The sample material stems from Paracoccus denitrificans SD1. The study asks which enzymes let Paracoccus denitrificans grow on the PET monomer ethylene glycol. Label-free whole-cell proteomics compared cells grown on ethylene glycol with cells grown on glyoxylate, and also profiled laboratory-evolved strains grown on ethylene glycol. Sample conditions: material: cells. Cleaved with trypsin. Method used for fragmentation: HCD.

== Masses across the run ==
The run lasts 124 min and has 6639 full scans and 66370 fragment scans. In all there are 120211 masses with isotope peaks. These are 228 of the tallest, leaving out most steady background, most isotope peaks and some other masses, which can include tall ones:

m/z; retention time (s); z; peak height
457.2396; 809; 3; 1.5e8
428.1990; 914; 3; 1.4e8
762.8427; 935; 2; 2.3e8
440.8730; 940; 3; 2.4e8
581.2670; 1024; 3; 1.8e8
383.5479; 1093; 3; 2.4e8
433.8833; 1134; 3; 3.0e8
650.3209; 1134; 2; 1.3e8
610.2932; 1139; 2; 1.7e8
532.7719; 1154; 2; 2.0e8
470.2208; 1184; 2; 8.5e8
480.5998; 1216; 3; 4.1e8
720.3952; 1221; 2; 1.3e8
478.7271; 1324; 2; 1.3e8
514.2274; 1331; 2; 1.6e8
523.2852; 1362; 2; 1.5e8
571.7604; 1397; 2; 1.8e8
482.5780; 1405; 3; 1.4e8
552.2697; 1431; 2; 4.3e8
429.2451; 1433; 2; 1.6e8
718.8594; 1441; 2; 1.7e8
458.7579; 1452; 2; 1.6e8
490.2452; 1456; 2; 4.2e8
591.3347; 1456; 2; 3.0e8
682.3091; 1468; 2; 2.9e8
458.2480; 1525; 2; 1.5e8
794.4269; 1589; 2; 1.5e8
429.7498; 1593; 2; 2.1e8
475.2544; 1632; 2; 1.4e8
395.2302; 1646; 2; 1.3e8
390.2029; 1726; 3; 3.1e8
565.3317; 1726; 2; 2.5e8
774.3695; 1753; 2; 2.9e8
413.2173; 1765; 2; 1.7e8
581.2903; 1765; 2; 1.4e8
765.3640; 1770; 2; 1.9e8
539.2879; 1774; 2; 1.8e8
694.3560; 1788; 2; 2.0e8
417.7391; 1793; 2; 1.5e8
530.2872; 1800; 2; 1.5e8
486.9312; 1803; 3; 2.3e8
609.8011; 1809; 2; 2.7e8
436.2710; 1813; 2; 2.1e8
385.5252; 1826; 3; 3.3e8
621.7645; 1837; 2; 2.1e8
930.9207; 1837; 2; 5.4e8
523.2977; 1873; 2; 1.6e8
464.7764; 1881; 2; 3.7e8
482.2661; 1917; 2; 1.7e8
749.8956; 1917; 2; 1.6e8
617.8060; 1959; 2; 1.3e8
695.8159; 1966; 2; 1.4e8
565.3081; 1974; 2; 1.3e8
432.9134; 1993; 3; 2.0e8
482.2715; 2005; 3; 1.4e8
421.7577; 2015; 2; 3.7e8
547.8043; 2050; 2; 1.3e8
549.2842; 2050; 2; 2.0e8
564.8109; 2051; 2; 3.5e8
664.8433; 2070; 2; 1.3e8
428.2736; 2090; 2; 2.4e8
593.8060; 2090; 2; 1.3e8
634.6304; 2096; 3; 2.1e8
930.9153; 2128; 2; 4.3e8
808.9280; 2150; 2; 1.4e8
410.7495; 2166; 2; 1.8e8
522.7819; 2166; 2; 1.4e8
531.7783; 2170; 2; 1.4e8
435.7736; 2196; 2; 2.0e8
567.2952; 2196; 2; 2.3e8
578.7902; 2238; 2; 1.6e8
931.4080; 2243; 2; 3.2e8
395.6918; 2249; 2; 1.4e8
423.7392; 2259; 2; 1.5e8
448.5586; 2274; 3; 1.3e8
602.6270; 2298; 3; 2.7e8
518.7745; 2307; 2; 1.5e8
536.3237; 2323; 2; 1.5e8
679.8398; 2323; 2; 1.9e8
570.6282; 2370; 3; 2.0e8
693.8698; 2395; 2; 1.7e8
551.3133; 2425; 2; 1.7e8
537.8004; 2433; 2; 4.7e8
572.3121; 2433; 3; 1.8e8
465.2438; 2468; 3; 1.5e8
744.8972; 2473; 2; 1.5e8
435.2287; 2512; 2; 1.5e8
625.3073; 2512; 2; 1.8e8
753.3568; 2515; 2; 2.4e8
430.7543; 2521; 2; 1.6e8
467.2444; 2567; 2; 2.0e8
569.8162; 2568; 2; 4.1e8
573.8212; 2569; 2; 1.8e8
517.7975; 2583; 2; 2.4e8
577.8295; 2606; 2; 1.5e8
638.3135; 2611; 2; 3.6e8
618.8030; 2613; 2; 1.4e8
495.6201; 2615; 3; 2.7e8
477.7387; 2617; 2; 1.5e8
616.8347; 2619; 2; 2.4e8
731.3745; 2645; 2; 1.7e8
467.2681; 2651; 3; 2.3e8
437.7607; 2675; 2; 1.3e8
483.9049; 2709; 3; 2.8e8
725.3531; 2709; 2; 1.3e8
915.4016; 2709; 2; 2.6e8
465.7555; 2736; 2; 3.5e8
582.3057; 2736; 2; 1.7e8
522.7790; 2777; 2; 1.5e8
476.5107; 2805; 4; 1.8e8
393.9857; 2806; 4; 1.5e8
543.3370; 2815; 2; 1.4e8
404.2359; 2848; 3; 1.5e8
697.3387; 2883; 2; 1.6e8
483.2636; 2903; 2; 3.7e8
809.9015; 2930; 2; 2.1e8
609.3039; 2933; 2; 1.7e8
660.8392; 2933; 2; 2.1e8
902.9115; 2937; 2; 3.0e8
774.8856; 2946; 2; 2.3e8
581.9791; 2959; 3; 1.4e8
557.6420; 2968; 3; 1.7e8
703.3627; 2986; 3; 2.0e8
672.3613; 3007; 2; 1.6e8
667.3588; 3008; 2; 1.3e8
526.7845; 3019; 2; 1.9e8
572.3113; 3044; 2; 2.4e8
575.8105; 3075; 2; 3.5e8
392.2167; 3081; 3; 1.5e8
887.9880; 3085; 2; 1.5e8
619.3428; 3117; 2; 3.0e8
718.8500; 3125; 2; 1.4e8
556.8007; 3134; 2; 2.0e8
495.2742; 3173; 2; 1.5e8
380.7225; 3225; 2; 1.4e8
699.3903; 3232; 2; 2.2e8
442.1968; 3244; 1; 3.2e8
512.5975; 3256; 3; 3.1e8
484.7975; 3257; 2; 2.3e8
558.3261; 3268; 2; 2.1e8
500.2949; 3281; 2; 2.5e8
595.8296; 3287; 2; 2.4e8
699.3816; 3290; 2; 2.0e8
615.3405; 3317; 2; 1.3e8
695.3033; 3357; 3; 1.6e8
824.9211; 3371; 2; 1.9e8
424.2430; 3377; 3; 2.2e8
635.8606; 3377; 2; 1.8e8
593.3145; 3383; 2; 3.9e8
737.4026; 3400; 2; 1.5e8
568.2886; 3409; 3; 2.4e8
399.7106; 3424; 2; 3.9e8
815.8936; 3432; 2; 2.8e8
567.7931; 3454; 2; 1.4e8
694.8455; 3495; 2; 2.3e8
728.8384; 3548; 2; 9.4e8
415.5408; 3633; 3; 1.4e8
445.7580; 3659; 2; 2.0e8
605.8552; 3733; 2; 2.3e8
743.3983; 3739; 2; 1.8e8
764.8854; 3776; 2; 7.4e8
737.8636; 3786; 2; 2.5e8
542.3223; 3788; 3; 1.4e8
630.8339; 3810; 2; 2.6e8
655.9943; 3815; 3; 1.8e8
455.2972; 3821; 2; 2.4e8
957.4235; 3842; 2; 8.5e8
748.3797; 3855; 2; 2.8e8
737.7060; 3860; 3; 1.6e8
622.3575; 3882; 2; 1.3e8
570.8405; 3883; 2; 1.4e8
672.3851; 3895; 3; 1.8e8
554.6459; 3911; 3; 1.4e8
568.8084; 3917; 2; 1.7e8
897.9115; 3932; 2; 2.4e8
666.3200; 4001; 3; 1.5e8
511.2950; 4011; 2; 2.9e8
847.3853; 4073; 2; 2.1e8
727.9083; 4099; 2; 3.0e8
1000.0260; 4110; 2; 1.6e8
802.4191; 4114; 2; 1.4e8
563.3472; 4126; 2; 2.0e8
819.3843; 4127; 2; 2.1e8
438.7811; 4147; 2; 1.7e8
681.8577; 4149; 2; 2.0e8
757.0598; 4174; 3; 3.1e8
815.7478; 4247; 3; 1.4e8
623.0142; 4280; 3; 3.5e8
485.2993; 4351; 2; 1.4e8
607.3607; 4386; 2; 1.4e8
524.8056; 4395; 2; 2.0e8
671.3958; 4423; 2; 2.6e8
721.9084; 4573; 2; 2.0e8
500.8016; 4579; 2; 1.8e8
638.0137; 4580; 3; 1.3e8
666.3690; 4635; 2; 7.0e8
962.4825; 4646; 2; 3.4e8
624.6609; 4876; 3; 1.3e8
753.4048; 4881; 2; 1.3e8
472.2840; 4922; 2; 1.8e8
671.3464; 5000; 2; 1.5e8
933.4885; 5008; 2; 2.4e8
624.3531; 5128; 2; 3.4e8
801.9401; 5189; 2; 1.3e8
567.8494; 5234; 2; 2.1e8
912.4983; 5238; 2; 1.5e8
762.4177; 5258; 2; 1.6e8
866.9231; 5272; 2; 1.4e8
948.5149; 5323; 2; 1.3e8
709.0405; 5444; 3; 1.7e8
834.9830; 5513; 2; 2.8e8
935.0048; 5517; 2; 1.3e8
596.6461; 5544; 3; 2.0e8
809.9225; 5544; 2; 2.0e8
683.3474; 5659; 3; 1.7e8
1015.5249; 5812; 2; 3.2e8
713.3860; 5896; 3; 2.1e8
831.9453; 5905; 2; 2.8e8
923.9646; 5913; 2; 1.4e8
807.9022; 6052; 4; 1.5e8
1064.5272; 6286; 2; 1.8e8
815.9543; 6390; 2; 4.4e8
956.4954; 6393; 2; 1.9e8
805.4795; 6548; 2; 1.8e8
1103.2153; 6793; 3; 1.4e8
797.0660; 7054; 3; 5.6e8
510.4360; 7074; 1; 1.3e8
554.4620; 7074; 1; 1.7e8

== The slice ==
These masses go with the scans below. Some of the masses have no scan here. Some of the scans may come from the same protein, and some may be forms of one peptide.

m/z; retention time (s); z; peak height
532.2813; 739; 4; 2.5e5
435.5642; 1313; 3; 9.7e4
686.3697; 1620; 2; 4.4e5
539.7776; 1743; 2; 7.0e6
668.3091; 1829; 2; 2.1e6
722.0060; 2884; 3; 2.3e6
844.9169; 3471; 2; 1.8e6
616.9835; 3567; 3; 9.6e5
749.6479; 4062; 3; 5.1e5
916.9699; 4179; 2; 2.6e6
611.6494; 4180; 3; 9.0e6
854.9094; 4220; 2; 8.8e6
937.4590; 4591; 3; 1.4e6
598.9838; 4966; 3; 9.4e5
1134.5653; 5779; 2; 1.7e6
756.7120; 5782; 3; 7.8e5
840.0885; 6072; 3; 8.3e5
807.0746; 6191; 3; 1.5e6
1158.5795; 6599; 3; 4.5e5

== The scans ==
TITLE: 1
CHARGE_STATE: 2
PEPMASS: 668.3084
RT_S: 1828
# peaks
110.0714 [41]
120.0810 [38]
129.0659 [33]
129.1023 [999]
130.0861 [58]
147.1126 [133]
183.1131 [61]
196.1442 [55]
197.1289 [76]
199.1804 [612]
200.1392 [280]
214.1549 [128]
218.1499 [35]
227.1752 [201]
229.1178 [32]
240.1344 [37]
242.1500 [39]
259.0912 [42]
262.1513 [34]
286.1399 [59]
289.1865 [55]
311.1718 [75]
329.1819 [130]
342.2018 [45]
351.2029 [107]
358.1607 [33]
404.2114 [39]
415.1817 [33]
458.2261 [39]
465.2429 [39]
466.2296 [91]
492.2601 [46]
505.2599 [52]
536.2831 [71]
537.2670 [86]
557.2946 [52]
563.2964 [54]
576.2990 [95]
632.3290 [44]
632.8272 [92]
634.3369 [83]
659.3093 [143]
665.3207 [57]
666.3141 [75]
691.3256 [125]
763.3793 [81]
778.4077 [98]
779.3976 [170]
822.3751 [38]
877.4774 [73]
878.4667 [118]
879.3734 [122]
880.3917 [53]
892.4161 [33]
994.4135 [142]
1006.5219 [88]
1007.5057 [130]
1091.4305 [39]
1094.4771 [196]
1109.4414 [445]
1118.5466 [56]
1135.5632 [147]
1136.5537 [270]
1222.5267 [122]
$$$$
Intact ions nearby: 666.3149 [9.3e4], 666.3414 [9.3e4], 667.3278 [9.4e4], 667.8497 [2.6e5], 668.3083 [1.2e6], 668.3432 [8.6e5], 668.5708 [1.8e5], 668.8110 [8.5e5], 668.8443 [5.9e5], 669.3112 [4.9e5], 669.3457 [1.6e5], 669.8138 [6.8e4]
Proposed sequence: ILDDGMDATDAAK
How sure: 0.99
Not ruled out: -
From: Substrate-binding region of ABC-type glycine betaine transport system (Pden_2285, A1B4D2)
Explained peaks: {"129.1023": "y1-H2O+", "130.0861": "y1-NH3+", "147.1126": "y1+", "199.1804": "a2+", "218.1499": "y2+", "227.1752": "b2+", "289.1865": "y3+", "342.2018": "b3+", "404.2114": "y4+", "505.2599": "y5+", "576.2990": "y6+", "691.3256": "y7+", "994.4135": "y10+", "1091.4305": "y11-H2O+", "1109.4414": "y11+", "1222.5267": "y12+"}
Looks chimeric with: AKEEVLEANGFK/2 at m/z 667.85, with b2+ 200.1392, b3+ 329.1819, y3+ 351.2029, b4+ 458.2261, y4+ 465.2429, y5+ 536.2831, b5+ 557.2946, y6+ 665.3207, y7+ 778.4077, y8+ 877.4774, y9+ 1006.5219, y10+ 1135.5632

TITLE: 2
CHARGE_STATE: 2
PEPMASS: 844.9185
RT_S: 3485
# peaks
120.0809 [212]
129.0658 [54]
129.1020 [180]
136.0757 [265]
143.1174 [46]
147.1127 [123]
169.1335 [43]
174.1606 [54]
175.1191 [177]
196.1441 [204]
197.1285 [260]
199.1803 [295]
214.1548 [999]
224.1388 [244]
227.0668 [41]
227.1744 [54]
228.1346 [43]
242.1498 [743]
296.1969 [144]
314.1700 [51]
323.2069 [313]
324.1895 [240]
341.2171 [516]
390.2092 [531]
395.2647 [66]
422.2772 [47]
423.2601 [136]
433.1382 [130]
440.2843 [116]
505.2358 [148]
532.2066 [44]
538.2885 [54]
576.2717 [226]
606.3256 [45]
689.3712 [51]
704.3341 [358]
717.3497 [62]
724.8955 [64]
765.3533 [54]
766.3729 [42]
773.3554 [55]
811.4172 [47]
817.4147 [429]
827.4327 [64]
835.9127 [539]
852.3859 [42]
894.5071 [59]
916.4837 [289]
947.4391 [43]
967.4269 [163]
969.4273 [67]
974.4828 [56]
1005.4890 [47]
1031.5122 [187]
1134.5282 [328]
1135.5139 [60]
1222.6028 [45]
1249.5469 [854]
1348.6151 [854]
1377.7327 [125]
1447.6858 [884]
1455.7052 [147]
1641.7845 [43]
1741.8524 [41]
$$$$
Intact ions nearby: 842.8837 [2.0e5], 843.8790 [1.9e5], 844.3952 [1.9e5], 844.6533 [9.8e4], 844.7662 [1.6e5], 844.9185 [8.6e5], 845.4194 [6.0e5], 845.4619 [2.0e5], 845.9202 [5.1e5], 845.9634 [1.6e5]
Proposed sequence: QIVVDCDVIQADGGTR
How sure: 0.90
Not ruled out: -
From: Ribonuclease PH (rph, A1AXY3)
Explained peaks: {"175.1191": "y1+", "214.1548": "a2+", "224.1388": "b2-H2O+", "242.1498": "b2+", "314.1700": "int(VVD)", "323.2069": "b3-H2O+", "324.1895": "b3-NH3+", "341.2171": "b3+", "390.2092": "y4+", "422.2772": "b4-H2O+", "423.2601": "b4-NH3+", "433.1382": "int(VDCD)", "440.2843": "b4+", "505.2358": "y5+", "538.2885": "b5-NH3+", "576.2717": "y6+", "704.3341": "y7+", "773.3554": "b7+", "817.4147": "y8+", "835.9127": "parent-H2O++", "916.4837": "y9+", "1031.5122": "y10+", "1134.5282": "y11+", "1249.5469": "y12+", "1348.6151": "y13+", "1447.6858": "y14+"}

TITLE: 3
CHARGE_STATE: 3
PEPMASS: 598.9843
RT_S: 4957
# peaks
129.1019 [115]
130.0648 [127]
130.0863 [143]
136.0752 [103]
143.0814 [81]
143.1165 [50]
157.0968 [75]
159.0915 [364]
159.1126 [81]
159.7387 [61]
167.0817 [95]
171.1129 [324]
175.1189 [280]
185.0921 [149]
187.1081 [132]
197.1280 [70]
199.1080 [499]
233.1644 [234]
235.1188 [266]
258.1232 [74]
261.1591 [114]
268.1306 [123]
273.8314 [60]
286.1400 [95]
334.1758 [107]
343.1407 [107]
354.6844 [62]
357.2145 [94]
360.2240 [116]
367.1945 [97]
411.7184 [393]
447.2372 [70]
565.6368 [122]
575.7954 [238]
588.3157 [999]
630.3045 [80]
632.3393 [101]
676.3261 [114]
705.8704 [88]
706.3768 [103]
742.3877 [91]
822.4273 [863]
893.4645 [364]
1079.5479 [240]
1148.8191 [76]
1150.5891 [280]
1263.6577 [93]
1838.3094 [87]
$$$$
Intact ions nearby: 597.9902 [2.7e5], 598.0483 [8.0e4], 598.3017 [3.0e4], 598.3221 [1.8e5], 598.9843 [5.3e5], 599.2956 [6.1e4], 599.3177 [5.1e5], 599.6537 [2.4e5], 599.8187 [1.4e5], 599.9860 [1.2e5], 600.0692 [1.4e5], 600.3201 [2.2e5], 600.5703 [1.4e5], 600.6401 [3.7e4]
Proposed sequence: TPSVFLAWAPHPMNVK
How sure: 0.99
Not ruled out: -
From: Substrate-binding region of ABC-type glycine betaine transport system (Pden_2285, A1B4D2)
Explained peaks: {"129.1019": "y1-H2O+", "130.0863": "y1-NH3+", "157.0968": "int(PS-CO)", "159.0915": "W immonium", "159.1126": "int(SV-CO)", "167.0817": "int(PS-H2O)", "171.1129": "a2+", "185.0921": "int(PS)", "187.1081": "int(SV)", "199.1080": "b2+", "233.1644": "int(FL-CO)", "235.1188": "int(PH)", "258.1232": "int(AW)", "261.1591": "int(FL)", "268.1306": "b3-H2O+", "286.1400": "b3+", "334.1758": "int(SVF)", "343.1407": "int(PMN)", "360.2240": "y3+", "367.1945": "b4-H2O+", "411.7184": "y7++", "447.2372": "y8++", "575.7954": "y10++", "588.3157": "y5+", "632.3393": "y11++", "676.3261": "int(PHPMNV)", "705.8704": "y12++", "706.3768": "y12++ M+1", "822.4273": "y7+", "893.4645": "y8+", "1079.5479": "y9+", "1150.5891": "y10+", "1263.6577": "y11+"}

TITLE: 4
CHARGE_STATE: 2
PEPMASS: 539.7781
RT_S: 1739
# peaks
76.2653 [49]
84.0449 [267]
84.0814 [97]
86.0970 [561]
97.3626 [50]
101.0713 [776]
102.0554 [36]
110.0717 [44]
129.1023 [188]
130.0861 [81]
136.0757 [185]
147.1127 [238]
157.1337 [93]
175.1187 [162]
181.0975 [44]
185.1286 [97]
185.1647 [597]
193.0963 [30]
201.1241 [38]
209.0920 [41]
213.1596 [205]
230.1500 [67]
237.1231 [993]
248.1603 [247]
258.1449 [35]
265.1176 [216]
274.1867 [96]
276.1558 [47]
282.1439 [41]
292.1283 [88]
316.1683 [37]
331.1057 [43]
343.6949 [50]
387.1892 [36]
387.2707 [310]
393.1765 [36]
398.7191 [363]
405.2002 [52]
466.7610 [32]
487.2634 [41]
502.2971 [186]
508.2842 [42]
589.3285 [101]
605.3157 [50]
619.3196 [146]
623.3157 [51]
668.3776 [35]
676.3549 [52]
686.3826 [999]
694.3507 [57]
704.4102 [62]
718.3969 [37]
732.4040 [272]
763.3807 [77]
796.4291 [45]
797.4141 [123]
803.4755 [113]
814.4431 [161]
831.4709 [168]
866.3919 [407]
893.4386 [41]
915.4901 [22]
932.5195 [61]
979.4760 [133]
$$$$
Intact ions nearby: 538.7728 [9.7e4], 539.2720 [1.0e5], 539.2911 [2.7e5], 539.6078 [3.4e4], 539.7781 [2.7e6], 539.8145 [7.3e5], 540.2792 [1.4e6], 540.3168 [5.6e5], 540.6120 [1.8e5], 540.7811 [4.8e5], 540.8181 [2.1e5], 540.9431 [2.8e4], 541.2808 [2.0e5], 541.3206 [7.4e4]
Proposed sequence: VLCSASIEEK
How sure: 0.90
Not ruled out: -
From: Ribonuclease PH (rph, A1AXY3)
Explained peaks: {"84.0449": "E-H2O immonium", "84.0814": "K-NH3 immonium", "86.0970": "L/I immonium", "102.0554": "E immonium", "129.1023": "y1-H2O+", "130.0861": "y1-NH3+", "147.1127": "y1+", "185.1647": "a2+", "213.1596": "b2+", "258.1449": "y2-H2O+", "276.1558": "y2+", "316.1683": "b3+", "387.1892": "y3-H2O+", "405.2002": "y3+", "605.3157": "y5+", "676.3549": "y6+", "763.3807": "y7+", "866.3919": "y8+", "979.4760": "y9+"}

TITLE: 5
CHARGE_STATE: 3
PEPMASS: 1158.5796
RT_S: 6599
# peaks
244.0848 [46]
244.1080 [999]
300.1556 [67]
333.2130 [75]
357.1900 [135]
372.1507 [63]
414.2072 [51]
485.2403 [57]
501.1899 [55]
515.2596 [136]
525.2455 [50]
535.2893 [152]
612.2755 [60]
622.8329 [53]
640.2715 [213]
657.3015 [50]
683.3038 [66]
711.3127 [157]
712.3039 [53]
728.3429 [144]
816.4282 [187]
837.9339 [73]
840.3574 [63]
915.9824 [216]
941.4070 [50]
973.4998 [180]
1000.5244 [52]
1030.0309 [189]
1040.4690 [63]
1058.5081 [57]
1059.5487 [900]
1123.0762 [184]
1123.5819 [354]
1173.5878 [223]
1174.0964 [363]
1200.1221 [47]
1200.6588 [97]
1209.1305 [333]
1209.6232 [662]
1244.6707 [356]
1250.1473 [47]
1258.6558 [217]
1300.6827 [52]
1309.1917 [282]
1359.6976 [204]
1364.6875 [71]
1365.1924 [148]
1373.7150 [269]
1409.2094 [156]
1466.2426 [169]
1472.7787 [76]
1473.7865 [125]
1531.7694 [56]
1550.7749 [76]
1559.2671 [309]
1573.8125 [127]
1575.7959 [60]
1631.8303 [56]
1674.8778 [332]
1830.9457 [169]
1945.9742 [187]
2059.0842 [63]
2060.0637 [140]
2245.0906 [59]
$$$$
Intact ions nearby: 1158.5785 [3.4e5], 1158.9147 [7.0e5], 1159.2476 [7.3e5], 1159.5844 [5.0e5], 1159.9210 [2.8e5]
Proposed sequence: GWIGENAETVATWLDGVTTLDGKPGAEAVMASVK
How sure: 0.99
Not ruled out: -
From: Substrate-binding region of ABC-type glycine betaine transport system (Pden_2285, A1B4D2)
Explained peaks: {"244.1080": "b2+", "300.1556": "int(IGE)", "333.2130": "y3+", "357.1900": "b3+", "372.1507": "int(GENA)", "414.2072": "b4+", "525.2455": "b5-H2O+", "535.2893": "y5+", "622.8329": "y13++", "640.2715": "b6-NH3+", "657.3015": "b6+", "711.3127": "b7-NH3+", "728.3429": "b7+", "816.4282": "y8-H2O+", "837.9339": "y17++", "840.3574": "b8-NH3+", "915.9824": "y19++", "941.4070": "b9-NH3+", "973.4998": "y20++", "1030.0309": "y21++", "1040.4690": "b10-NH3+", "1059.5487": "y11+", "1123.0762": "y22++", "1123.5819": "y22++ M+1", "1173.5878": "y23++", "1174.0964": "y23++ M+1", "1200.1221": "y24-H2O++", "1209.1305": "y24++", "1209.6232": "y24++ M+1", "1244.6707": "y13+", "1250.1473": "y25-NH3++", "1258.6558": "y25++", "1300.6827": "y26-NH3++", "1309.1917": "y26++", "1359.6976": "y14+", "1364.6875": "y27-H2O++", "1365.1924": "y27-NH3++", "1373.7150": "y27++", "1409.2094": "y28++", "1466.2426": "y29++", "1472.7787": "y15+", "1473.7865": "y15+ M+1", "1550.7749": "y31-NH3++", "1559.2671": "y31++", "1573.8125": "y16+", "1674.8778": "y17+", "1830.9457": "y19+", "1945.9742": "y20+", "2059.0842": "y21+"}

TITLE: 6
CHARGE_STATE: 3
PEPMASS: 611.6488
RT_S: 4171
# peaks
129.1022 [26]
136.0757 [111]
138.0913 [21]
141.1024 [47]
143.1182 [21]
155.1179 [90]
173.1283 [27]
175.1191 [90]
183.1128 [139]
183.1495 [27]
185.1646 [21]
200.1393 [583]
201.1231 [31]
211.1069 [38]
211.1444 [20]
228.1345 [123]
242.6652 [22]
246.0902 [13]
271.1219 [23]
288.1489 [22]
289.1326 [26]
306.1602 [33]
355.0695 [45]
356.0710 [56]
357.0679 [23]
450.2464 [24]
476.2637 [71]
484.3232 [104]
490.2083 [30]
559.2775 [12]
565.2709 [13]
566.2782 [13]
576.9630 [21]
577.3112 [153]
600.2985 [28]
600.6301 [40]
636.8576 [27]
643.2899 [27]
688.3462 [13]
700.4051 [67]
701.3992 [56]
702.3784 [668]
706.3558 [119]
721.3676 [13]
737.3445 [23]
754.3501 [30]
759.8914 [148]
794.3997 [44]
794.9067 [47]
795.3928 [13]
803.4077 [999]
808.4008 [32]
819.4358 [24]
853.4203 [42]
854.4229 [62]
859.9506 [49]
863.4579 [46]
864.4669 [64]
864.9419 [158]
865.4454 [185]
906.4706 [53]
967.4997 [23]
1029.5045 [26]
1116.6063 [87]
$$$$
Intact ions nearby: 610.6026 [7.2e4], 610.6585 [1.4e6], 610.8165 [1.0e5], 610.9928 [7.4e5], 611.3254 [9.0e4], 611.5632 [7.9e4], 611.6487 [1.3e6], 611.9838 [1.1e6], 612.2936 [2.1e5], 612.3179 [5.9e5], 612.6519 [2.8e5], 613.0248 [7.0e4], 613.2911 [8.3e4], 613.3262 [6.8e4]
Proposed sequence: NLSDMRPISIETGIMR
How sure: 0.99
Not ruled out: -
From: Ribonuclease PH (rph, A1AXY3)
Explained peaks: {"173.1283": "int(LS-CO)", "175.1191": "y1+", "183.1128": "int(LS-H2O)", "183.1495": "int(PI-CO)", "200.1393": "a2+", "201.1231": "int(LS)", "211.1069": "b2-NH3+", "211.1444": "int(PI)", "228.1345": "b2+", "288.1489": "y2-H2O+", "289.1326": "y2-NH3+", "306.1602": "y2+", "476.2637": "y4+", "490.2083": "int(SDMR)", "577.3112": "y5+", "636.8576": "y11++", "688.3462": "y6-H2O+", "702.3784": "y12++", "706.3558": "y6+", "759.8914": "y13++", "794.3997": "y14-H2O++", "794.9067": "y14-H2O++ M+1", "803.4077": "y14++", "819.4358": "y7+", "859.9506": "y15++", "906.4706": "y8+", "1116.6063": "y10+"}
Looks chimeric with: TEWHTVVIYSEPLVR/3 at m/z 610.32, with y4+ 484.3232, b6+ 754.3501, b7+ 853.4203, y7+ 863.4579

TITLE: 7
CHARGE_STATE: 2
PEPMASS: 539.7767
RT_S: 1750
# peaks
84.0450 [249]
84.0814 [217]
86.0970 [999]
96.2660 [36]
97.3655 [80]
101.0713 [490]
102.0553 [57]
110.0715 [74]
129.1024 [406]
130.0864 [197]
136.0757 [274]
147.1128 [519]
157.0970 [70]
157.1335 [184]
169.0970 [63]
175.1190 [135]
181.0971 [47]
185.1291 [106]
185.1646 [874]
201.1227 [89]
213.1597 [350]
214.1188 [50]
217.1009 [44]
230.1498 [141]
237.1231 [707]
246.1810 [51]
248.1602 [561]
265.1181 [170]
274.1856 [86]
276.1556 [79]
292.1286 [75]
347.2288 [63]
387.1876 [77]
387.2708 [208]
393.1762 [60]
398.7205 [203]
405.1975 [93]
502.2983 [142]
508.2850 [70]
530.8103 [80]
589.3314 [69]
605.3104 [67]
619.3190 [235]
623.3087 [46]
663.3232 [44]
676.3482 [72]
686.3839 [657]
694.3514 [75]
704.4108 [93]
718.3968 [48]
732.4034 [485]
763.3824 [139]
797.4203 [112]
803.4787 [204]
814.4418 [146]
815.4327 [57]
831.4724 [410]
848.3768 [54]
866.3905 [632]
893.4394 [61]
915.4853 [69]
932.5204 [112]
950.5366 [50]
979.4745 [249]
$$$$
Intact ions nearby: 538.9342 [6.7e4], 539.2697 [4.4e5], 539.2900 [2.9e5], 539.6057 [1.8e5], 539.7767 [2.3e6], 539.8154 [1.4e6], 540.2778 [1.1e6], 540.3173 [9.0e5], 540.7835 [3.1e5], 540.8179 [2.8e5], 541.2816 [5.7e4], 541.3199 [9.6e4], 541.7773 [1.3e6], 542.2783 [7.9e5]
The same precursor as scan 4 and at about the same time. The peaks in common include that scan's y1+, y2+, y3+, y5+, y6+, y7+, y8+ and y9+.
Proposed sequence: VLCSASIEEK
How sure: 0.90
Not ruled out: -
From: Ribonuclease PH (rph, A1AXY3)
Explained peaks: {"84.0450": "E-H2O immonium", "84.0814": "K-NH3 immonium", "86.0970": "L/I immonium", "102.0553": "E immonium", "129.1024": "y1-H2O+", "130.0864": "y1-NH3+", "147.1128": "y1+", "185.1646": "a2+", "213.1597": "b2+", "276.1556": "y2+", "387.1876": "y3-H2O+", "405.1975": "y3+", "605.3104": "y5+", "676.3482": "y6+", "763.3824": "y7+", "848.3768": "y8-H2O+", "866.3905": "y8+", "979.4745": "y9+"}

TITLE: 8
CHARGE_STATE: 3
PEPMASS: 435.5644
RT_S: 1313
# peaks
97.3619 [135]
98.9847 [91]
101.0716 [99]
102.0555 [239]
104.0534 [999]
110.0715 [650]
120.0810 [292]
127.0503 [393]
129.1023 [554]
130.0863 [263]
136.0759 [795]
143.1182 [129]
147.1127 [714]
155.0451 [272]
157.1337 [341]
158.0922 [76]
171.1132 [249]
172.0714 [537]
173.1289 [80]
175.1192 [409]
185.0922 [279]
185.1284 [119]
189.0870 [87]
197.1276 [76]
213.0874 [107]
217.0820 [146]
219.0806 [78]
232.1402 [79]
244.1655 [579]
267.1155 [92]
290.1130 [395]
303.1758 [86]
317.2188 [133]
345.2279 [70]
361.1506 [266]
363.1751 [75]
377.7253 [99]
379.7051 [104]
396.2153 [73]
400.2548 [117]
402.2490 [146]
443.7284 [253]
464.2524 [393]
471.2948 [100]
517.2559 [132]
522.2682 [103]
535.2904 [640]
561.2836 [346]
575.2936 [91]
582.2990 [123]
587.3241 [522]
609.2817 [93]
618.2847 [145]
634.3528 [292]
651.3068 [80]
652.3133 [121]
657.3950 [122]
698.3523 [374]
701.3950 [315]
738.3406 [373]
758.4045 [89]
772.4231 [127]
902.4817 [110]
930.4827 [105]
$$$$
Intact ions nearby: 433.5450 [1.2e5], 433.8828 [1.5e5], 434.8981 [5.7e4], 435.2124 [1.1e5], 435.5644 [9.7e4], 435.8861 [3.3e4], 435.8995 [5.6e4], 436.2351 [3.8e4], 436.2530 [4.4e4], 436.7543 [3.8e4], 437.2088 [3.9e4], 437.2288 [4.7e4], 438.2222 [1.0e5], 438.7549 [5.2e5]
Proposed sequence: unidentified

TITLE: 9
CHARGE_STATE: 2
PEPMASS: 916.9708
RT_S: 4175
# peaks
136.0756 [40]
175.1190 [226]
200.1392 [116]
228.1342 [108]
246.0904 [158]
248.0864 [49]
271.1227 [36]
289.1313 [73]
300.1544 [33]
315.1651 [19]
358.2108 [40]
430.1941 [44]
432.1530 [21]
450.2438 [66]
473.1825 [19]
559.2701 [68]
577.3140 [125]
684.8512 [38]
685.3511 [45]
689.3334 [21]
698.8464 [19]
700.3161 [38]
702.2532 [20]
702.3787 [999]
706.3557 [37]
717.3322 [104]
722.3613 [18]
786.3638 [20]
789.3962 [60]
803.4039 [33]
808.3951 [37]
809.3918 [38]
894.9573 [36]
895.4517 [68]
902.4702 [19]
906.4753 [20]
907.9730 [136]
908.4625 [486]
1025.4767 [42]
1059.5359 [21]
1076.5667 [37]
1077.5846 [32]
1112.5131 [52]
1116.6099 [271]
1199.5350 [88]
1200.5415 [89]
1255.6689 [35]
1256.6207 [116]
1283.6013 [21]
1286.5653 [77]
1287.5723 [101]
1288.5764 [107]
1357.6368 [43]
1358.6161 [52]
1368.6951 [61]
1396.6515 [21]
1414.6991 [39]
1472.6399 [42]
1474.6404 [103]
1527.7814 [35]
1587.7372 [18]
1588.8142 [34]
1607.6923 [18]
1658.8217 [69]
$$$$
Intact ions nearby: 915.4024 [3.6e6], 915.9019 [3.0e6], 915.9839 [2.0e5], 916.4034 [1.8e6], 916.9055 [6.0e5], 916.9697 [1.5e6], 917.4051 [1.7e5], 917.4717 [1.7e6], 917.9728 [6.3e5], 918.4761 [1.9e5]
Same neutral mass as scan 6, in a different charge state and at about the same time. Recurring here: that scan's b2+, y1+, y5+, y6+, y8+, y10+, y12++ and y14++.
Proposed sequence: NLSDMRPISIETGIMR
How sure: 0.99
Not ruled out: -
From: Ribonuclease PH (rph, A1AXY3)
Explained peaks: {"175.1190": "y1+", "200.1392": "a2+", "228.1342": "b2+", "289.1313": "y2-NH3+", "315.1651": "b3+", "430.1941": "b4+", "577.3140": "y5+", "689.3334": "y6-NH3+", "698.8464": "b13-H2O++", "700.3161": "b6-NH3+", "702.3787": "y12++", "706.3557": "y6+", "717.3322": "b6+", "803.4039": "y14++", "906.4753": "y8+", "907.9730": "parent-H2O++", "908.4625": "parent-NH3++", "1116.6099": "y10+", "1255.6689": "y11-NH3+", "1256.6207": "b11+", "1414.6991": "b13+", "1527.7814": "b14+", "1658.8217": "b15+"}

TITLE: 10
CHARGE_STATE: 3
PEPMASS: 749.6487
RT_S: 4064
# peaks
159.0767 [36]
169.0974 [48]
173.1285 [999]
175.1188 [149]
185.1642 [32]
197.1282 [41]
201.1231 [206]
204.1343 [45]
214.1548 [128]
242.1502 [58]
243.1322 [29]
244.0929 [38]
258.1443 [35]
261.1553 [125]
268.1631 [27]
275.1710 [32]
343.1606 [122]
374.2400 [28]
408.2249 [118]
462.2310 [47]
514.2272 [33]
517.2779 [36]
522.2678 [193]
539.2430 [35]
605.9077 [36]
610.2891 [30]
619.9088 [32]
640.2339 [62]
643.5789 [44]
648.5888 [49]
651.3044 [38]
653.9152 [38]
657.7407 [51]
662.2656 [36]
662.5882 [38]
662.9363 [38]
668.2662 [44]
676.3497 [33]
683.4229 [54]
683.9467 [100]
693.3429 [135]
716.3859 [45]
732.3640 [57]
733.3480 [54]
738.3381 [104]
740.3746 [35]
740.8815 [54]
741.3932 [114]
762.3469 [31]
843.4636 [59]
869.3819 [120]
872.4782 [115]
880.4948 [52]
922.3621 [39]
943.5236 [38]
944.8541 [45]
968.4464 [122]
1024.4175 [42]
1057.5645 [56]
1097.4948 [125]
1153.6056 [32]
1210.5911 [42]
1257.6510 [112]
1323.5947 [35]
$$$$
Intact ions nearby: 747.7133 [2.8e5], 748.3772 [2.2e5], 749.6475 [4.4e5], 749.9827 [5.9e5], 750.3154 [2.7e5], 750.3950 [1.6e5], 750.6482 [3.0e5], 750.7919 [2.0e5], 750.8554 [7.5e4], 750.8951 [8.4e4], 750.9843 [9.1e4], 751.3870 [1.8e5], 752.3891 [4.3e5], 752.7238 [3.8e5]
Proposed sequence: none found

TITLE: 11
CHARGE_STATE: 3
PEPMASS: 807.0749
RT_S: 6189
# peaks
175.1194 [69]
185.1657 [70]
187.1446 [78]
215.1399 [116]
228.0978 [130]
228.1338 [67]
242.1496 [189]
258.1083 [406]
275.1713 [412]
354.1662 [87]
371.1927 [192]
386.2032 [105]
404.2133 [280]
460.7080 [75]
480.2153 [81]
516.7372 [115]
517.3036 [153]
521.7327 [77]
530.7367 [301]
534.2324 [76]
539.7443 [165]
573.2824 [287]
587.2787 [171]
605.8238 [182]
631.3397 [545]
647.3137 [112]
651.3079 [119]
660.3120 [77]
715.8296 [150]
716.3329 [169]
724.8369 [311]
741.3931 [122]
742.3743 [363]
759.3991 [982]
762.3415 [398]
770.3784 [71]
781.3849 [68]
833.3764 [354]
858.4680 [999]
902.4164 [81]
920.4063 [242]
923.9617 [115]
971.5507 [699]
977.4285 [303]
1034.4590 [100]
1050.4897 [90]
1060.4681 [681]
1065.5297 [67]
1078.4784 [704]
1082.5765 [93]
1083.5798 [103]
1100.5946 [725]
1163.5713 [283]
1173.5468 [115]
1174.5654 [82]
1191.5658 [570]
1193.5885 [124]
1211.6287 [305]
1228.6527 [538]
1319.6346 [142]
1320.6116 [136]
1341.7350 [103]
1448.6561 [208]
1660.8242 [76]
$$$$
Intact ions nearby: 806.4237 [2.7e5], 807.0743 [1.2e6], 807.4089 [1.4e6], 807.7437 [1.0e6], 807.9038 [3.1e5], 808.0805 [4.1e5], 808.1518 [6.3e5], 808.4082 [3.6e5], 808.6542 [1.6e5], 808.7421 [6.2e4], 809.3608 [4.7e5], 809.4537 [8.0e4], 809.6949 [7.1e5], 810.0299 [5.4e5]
Proposed sequence: FRDDLDASGTIQELVQNLEGAK
How sure: 0.99
Not ruled out: -
From: Substrate-binding region of ABC-type glycine betaine transport system (Pden_2285, A1B4D2)
Explained peaks: {"187.1446": "int(TI-CO)", "215.1399": "int(TI)", "228.1338": "int(VQ)", "242.1496": "int(IQ)", "258.1083": "int(QE)", "275.1713": "y3+", "371.1927": "int(IQE)", "386.2032": "y4-H2O+", "404.2133": "y4+", "460.7080": "b8++", "480.2153": "b9-H2O++", "517.3036": "y5+", "530.7367": "b10-H2O++", "534.2324": "b4+", "539.7443": "b10++", "587.2787": "b11-H2O++", "605.8238": "y11-H2O++", "631.3397": "y6+", "647.3137": "b5+", "651.3079": "b12-H2O++", "660.3120": "b12++", "715.8296": "b13-H2O++", "716.3329": "b13-H2O++ M+1", "724.8369": "b13++", "741.3931": "y7-H2O+", "742.3743": "y7-NH3+", "759.3991": "y7+", "762.3415": "b6+", "781.3849": "b14++", "833.3764": "b7+", "858.4680": "y8+", "920.4063": "b8+", "971.5507": "y9+", "977.4285": "b9+", "1050.4897": "a10+", "1060.4681": "b10-H2O+", "1078.4784": "b10+", "1082.5765": "y10-H2O+", "1083.5798": "y10-H2O+ M+1", "1100.5946": "y10+", "1163.5713": "a11+", "1173.5468": "b11-H2O+", "1191.5658": "b11+", "1211.6287": "y11-NH3+", "1228.6527": "y11+", "1319.6346": "b12+", "1341.7350": "y12+", "1448.6561": "b13+", "1660.8242": "b15+"}

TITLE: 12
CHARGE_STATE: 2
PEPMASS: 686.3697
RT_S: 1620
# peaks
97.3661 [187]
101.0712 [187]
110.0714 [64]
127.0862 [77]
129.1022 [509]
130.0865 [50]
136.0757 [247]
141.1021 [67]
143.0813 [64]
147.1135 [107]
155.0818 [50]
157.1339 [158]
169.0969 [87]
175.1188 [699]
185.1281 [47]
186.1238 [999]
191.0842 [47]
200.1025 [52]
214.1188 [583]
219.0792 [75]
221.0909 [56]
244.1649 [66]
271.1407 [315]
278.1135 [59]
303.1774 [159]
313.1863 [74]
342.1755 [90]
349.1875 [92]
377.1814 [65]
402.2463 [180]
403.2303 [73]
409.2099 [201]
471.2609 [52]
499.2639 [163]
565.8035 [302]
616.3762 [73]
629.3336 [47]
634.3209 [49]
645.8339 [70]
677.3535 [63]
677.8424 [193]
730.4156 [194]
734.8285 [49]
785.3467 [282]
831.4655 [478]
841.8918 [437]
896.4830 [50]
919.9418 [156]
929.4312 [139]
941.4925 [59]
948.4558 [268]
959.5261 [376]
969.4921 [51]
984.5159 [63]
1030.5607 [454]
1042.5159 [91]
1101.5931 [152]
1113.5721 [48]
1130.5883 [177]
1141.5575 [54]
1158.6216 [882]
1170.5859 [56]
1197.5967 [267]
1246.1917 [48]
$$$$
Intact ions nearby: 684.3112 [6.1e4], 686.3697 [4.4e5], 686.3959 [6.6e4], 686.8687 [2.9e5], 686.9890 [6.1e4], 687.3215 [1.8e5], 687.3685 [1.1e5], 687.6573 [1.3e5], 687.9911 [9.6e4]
Proposed sequence: NVGAAQTNTIVGAR
How sure: 0.99
Not ruled out: -
From: Rhs element Vgr protein (Pden_2455, A1B4U8)
Explained peaks: {"101.0712": "Q immonium", "143.0813": "int(AA)", "175.1188": "y1+", "186.1238": "a2+", "200.1025": "int(AQ)", "214.1188": "b2+", "271.1407": "b3+", "303.1774": "y3+", "342.1755": "b4+", "402.2463": "y4+", "471.2609": "y9-H2O++", "616.3762": "y6+", "730.4156": "y7+", "831.4655": "y8+", "959.5261": "y9+", "1030.5607": "y10+", "1101.5931": "y11+", "1158.6216": "y12+"}

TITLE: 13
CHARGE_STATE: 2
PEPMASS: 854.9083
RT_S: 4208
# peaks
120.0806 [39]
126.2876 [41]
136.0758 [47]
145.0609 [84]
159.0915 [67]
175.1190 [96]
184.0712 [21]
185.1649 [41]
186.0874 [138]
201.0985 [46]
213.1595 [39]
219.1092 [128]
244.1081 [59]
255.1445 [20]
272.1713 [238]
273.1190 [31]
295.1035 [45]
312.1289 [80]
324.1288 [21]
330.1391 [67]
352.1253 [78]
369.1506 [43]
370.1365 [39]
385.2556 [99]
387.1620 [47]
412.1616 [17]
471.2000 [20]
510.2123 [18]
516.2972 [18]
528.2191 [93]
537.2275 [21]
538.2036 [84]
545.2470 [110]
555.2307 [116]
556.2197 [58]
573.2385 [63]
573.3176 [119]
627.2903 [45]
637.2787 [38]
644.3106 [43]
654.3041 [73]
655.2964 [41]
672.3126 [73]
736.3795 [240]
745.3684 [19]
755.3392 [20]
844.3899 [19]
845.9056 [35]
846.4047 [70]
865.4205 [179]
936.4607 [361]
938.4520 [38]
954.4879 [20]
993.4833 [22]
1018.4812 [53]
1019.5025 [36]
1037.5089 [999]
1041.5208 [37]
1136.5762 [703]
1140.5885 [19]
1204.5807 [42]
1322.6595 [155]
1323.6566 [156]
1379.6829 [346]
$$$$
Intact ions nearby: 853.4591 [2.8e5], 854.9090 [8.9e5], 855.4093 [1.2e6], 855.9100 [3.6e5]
Proposed sequence: GSGQGWVTAEYGMLPR
How sure: 0.99
Not ruled out: -
From: Ribonuclease PH (rph, A1AXY3)
Explained peaks: {"136.0758": "Y immonium", "145.0609": "b2+", "159.0915": "W immonium", "175.1190": "y1+", "184.0712": "b3-H2O+", "186.0874": "int(GQ)", "244.1081": "int(GW)", "255.1445": "y2-NH3+", "272.1713": "y2+", "273.1190": "int(SGQ)", "312.1289": "b4-H2O+", "330.1391": "b4+", "369.1506": "b5-H2O+", "370.1365": "b5-NH3+", "385.2556": "y3+", "387.1620": "b5+", "516.2972": "y4+", "545.2470": "a6+", "555.2307": "b6-H2O+", "556.2197": "b6-NH3+", "573.2385": "b6+", "573.3176": "y5+", "644.3106": "a7+", "654.3041": "b7-H2O+", "672.3126": "b7+", "736.3795": "y6+", "745.3684": "y13-H2O++", "755.3392": "b8-H2O+", "844.3899": "b9+", "845.9056": "parent-H2O++", "846.4047": "parent-NH3++", "865.4205": "y7+", "936.4607": "y8+", "1019.5025": "y9-H2O+", "1037.5089": "y9+", "1136.5762": "y10+", "1322.6595": "y11+", "1323.6566": "y11+ M+1", "1379.6829": "y12+"}

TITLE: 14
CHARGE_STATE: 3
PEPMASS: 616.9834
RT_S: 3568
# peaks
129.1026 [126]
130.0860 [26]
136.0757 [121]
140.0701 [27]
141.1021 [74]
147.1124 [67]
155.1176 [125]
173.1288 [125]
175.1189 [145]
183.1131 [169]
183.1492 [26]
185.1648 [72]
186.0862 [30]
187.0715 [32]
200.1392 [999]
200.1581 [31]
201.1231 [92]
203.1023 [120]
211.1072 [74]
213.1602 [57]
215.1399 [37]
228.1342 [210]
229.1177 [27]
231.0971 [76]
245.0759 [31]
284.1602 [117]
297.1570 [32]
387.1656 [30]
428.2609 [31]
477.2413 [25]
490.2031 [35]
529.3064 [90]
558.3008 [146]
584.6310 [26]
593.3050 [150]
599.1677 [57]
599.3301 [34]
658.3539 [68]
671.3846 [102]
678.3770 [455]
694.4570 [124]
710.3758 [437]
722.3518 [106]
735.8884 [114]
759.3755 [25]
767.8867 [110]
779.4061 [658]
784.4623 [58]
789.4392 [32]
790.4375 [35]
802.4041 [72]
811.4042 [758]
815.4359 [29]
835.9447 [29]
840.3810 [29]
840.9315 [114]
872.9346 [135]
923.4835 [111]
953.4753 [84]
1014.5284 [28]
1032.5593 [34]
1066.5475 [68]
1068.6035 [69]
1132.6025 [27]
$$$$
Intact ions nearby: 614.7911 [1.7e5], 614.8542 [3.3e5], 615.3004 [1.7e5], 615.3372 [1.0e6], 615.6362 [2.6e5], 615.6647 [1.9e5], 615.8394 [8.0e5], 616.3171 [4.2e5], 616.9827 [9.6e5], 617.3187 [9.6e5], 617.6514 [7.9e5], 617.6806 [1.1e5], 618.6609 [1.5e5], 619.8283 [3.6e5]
Compared with scan 9, the neutral mass is about 16.00 Da heavier. Shared peaks include scan 9's b2+ and y1+. Moved by the same mass, divided by the ion's charge: scan 9's y5+ to 593.3050, y6+ to 722.3518, y10+ to 1132.6025, y12++ to 710.3758, y14++ to 811.4042.
Proposed sequence: NLSDMRPISIETGIM[Oxidation]R
How sure: 0.90
Not ruled out: -
From: Ribonuclease PH (rph, A1AXY3)
Explained peaks: {"173.1288": "int(LS-CO)", "175.1189": "y1+", "183.1131": "int(LS-H2O)", "200.1392": "a2+", "201.1231": "int(LS)", "203.1023": "int(ET-CO)", "211.1072": "b2-NH3+", "228.1342": "b2+", "231.0971": "int(ET)", "297.1570": "y5++", "428.2609": "y4-CH4SO+", "529.3064": "y5-CH4SO+", "593.3050": "y5+", "658.3539": "y6-CH4SO+", "678.3770": "y12-CH4SO++", "710.3758": "y12++", "722.3518": "y6+", "735.8884": "y13-CH4SO++", "759.3755": "y13-NH3++", "767.8867": "y13++", "779.4061": "y14-CH4SO++", "802.4041": "y14-H2O++", "811.4042": "y14++", "1068.6035": "y10-CH4SO+", "1132.6025": "y10+"}

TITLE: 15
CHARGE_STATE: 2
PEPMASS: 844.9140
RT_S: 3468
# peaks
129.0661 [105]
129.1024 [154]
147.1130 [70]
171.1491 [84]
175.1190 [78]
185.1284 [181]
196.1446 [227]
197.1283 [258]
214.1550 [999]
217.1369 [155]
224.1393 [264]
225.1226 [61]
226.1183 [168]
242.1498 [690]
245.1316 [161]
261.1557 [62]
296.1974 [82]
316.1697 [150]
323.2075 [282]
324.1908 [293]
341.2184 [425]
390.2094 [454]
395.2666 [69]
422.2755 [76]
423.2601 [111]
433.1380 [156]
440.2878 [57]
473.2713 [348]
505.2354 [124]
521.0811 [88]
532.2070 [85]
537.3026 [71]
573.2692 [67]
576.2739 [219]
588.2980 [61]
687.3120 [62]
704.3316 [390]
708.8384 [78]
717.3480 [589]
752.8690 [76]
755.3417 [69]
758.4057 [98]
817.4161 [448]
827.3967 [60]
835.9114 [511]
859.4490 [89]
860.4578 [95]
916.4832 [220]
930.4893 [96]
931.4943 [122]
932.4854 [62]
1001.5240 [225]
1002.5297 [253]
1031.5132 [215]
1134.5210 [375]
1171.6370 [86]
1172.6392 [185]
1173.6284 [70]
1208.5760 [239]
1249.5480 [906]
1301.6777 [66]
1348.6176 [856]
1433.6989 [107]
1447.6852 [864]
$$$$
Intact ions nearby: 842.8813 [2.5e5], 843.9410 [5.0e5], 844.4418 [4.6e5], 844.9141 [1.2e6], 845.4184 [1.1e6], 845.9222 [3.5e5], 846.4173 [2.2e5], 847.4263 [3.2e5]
Same precursor as scan 2 and at about the same time. The peaks in common include that scan's y7+, y8+, y9+, y10+, y11+, y12+, y13+ and y14+.
Proposed sequence: QIVVDCDVIQADGGTR
How sure: 0.90
Not ruled out: -
From: Ribonuclease PH (rph, A1AXY3)
Explained peaks: {"175.1190": "y1+", "214.1550": "a2+", "224.1393": "b2-H2O+", "225.1226": "b2-NH3+", "242.1498": "b2+", "323.2075": "b3-H2O+", "324.1908": "b3-NH3+", "341.2184": "b3+", "390.2094": "y4+", "422.2755": "b4-H2O+", "423.2601": "b4-NH3+", "433.1380": "int(VDCD)", "440.2878": "b4+", "505.2354": "y5+", "537.3026": "b5-H2O+", "576.2739": "y6+", "687.3120": "y7-NH3+", "704.3316": "y7+", "755.3417": "b7-H2O+", "817.4161": "y8+", "835.9114": "parent-H2O++", "916.4832": "y9+", "1031.5132": "y10+", "1134.5210": "y11+", "1249.5480": "y12+", "1348.6176": "y13+", "1447.6852": "y14+"}

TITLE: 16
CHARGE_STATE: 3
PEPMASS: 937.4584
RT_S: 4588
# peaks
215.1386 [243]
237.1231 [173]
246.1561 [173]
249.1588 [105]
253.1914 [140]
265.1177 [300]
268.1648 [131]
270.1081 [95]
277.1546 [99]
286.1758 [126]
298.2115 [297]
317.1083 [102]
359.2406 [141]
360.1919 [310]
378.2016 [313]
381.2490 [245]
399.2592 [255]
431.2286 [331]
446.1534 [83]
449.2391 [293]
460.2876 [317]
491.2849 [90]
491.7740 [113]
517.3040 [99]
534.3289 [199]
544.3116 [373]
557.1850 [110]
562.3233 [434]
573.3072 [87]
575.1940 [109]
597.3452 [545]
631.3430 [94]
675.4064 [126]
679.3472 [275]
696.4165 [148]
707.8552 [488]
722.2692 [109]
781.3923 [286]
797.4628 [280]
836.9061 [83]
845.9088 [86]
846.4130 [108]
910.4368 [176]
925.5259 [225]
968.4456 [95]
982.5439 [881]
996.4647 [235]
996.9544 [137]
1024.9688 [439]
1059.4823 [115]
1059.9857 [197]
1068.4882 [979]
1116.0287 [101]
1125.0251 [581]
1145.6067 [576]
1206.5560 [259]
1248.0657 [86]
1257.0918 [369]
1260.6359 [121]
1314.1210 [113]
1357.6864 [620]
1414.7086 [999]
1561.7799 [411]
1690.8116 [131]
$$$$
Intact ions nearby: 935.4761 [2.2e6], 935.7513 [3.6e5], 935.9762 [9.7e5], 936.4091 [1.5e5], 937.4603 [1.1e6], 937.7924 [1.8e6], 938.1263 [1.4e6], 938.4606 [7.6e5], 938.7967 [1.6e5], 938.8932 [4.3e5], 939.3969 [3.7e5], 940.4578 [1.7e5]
Proposed sequence: LAITYLSGGDEEFGPDYGGATVHTLAR
How sure: 0.99
Not ruled out: -
From: Substrate-binding region of ABC-type glycine betaine transport system (Pden_2285, A1B4D2)
Explained peaks: {"215.1386": "int(IT)", "237.1231": "int(TY-CO)", "246.1561": "y2+", "249.1588": "int(YL-CO)", "265.1177": "int(TY)", "268.1648": "int(AIT-H2O)", "270.1081": "int(GPD)", "277.1546": "int(YL)", "286.1758": "int(AIT)", "298.2115": "b3+", "317.1083": "int(SGGD)", "359.2406": "y3+", "360.1919": "int(ITY-H2O)", "378.2016": "int(ITY)", "381.2490": "b4-H2O+", "399.2592": "b4+", "449.2391": "int(AITY)", "460.2876": "y4+", "491.2849": "int(ITYL)", "491.7740": "y10++", "534.3289": "a5+", "544.3116": "b5-H2O+", "562.3233": "b5+", "573.3072": "y11++", "597.3452": "y5+", "675.4064": "b6+", "679.3472": "y13++", "696.4165": "y6+", "707.8552": "y14++", "781.3923": "y15++", "797.4628": "y7+", "836.9061": "y16-H2O++", "845.9088": "y16++", "846.4130": "y16++ M+1", "910.4368": "y17++", "925.5259": "y9+", "982.5439": "y10+", "996.4647": "y19++", "1024.9688": "y20++", "1059.4823": "y21-H2O++", "1059.9857": "y21-NH3++", "1068.4882": "y21++", "1116.0287": "y22-H2O++", "1125.0251": "y22++", "1145.6067": "y11+", "1206.5560": "y23++", "1248.0657": "y24-H2O++", "1257.0918": "y24++", "1260.6359": "y12+", "1357.6864": "y13+", "1414.7086": "y14+", "1561.7799": "y15+", "1690.8116": "y16+"}

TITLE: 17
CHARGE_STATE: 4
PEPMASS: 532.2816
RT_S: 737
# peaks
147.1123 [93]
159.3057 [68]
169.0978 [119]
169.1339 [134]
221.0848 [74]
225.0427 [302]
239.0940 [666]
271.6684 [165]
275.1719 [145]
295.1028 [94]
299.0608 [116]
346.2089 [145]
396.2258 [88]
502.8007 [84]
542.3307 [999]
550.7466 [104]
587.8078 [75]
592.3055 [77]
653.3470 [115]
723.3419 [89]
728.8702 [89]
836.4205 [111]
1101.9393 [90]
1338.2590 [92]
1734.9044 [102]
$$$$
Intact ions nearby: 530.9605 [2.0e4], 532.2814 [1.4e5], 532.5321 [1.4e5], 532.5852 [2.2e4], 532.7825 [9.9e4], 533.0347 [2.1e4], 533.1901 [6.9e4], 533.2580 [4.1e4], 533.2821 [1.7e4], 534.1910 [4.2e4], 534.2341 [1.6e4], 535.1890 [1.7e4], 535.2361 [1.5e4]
Proposed sequence: no confident match

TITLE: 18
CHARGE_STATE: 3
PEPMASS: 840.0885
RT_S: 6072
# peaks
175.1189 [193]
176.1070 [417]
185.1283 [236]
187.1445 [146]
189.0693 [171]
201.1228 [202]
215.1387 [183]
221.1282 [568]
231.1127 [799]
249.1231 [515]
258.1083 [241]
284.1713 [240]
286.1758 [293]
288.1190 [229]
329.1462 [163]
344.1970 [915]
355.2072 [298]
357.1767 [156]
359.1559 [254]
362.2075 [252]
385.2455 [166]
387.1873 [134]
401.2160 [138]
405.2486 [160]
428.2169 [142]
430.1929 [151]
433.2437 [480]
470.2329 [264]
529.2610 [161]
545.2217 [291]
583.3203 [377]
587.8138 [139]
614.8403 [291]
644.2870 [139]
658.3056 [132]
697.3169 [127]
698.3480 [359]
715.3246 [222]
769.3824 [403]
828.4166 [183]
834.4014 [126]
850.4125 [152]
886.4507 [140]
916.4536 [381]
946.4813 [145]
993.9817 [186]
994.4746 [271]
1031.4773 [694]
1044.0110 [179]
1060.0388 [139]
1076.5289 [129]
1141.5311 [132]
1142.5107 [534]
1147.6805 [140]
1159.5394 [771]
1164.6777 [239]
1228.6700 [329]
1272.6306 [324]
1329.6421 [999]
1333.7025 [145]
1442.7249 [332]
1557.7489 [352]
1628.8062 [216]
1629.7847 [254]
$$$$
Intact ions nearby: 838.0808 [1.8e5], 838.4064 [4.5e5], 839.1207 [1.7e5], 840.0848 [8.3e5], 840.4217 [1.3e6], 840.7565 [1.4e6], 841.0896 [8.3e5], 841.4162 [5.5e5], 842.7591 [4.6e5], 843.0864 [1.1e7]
Proposed sequence: FTLAVTDAAADLGIQDFADLDAHK
How sure: 0.99
Not ruled out: -
From: Substrate-binding region of ABC-type glycine betaine transport system (Pden_2285, A1B4D2)
Explained peaks: {"185.1283": "int(LA)", "187.1445": "int(TL-CO)", "201.1228": "int(VT)", "215.1387": "int(TL)", "221.1282": "a2+", "231.1127": "b2-H2O+", "249.1231": "b2+", "258.1083": "int(DAA)", "284.1713": "y2+", "286.1758": "int(TLA)", "288.1190": "int(TDA)", "329.1462": "int(DAAA)", "344.1970": "b3-H2O+", "355.2072": "y3+", "357.1767": "int(IQD)", "359.1559": "int(TDAA)", "362.2075": "b3+", "385.2455": "int(TLAV)", "387.1873": "int(AVTD)", "405.2486": "a4+", "433.2437": "b4+", "470.2329": "y4+", "583.3203": "y5+", "698.3480": "y6+", "769.3824": "y7+", "834.4014": "parent-NH3+++", "850.4125": "y16++", "916.4536": "y8+", "993.9817": "y19++", "994.4746": "y19++ M+1", "1031.4773": "y9+", "1076.5289": "b11+", "1141.5311": "y10-H2O+", "1142.5107": "y10-NH3+", "1159.5394": "y10+", "1272.6306": "y11+", "1329.6421": "y12+", "1442.7249": "y13+", "1557.7489": "y14+", "1628.8062": "y15+"}

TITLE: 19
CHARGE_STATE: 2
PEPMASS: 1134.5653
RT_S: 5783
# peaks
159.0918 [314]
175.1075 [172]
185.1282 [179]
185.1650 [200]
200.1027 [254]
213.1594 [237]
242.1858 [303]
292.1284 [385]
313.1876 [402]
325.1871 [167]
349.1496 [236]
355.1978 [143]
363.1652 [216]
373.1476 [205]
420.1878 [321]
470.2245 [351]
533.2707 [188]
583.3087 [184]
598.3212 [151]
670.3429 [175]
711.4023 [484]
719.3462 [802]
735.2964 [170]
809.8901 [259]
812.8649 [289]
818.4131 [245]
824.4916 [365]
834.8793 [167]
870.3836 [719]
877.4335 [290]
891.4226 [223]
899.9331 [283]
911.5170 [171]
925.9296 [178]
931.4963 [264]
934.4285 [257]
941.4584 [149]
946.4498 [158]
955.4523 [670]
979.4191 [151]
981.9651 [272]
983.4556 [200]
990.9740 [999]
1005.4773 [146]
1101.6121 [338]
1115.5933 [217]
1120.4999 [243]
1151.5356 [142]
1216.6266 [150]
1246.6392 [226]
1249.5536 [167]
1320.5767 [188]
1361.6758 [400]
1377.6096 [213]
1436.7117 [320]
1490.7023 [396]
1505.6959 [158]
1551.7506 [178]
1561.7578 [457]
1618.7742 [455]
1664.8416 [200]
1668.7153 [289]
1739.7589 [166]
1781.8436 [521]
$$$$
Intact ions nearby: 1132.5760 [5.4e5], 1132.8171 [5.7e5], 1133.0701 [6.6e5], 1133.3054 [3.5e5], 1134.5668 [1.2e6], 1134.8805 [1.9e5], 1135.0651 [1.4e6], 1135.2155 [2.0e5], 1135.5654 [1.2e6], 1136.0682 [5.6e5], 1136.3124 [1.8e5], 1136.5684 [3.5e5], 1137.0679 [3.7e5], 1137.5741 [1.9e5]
Proposed sequence: IKPASVDLSGFMDEAGYQALVG
How sure: 0.99
Not ruled out: -
From: Glycine cleavage system H protein (gcvH, A1B4J3)
Explained peaks: {"175.1075": "y2+", "242.1858": "b2+", "292.1284": "int(SGF)", "313.1876": "int(QAL)", "349.1496": "int(GYQ)", "355.1978": "int(PASV)", "363.1652": "int(YQA)", "420.1878": "int(AGYQ)", "470.2245": "int(PASVD)", "583.3087": "int(PASVDL)", "711.4023": "b7+", "809.8901": "b16++", "824.4916": "b8+", "891.4226": "b17++", "911.5170": "b9+", "946.4498": "b18-H2O++", "955.4523": "b18++", "981.9651": "b19-H2O++", "990.9740": "b19++", "1246.6392": "b12+", "1361.6758": "b13+", "1561.7578": "b15+", "1618.7742": "b16+", "1781.8436": "b17+"}

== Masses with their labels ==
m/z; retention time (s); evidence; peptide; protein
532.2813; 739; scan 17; unlabelled; -
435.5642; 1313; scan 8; unlabelled; -
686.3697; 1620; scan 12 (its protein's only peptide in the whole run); NVGAAQTNTIVGAR; Rhs element Vgr protein (A1B4U8) (rests on one peptide)
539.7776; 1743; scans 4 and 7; VLCSASIEEK; rph
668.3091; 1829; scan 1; ILDDGMDATDAAK; Substrate-binding region of ABC-type glycine betaine transport system (A1B4D2)
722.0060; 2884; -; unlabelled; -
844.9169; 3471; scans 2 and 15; QIVVDCDVIQADGGTR; rph
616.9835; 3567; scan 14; NLSDMRPISIETGIM[Oxidation]R; rph
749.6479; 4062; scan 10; unlabelled; -
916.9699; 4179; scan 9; NLSDMRPISIETGIMR; rph
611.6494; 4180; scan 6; NLSDMRPISIETGIMR; rph
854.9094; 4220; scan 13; GSGQGWVTAEYGMLPR; rph
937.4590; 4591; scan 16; LAITYLSGGDEEFGPDYGGATVHTLAR; Substrate-binding region of ABC-type glycine betaine transport system (A1B4D2)
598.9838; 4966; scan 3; TPSVFLAWAPHPMNVK; Substrate-binding region of ABC-type glycine betaine transport system (A1B4D2)
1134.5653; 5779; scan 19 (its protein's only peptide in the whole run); IKPASVDLSGFMDEAGYQALVG; gcvH (rests on one peptide)
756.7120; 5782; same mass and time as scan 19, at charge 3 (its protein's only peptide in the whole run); IKPASVDLSGFMDEAGYQALVG; gcvH (rests on one peptide)
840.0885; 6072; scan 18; FTLAVTDAAADLGIQDFADLDAHK; Substrate-binding region of ABC-type glycine betaine transport system (A1B4D2)
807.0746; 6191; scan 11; FRDDLDASGTIQELVQNLEGAK; Substrate-binding region of ABC-type glycine betaine transport system (A1B4D2)
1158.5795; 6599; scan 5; GWIGENAETVATWLDGVTTLDGKPGAEAVMASVK; Substrate-binding region of ABC-type glycine betaine transport system (A1B4D2)

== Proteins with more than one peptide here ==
- Scans 1, 3, 5, 11, 16 and 18: 6 peptides of Substrate-binding region of ABC-type glycine betaine transport system (Pden_2285, A1B4D2). These scans cover residues 91-136, 192-234 and 265-311 of its 311 residues.
- Scans 2, 4, 6, 7, 9, 13, 14 and 15: 4 peptides of Ribonuclease PH (rph, A1AXY3). These scans cover residues 8-23, 38-47, 54-69 and 112-127 of its 241 residues.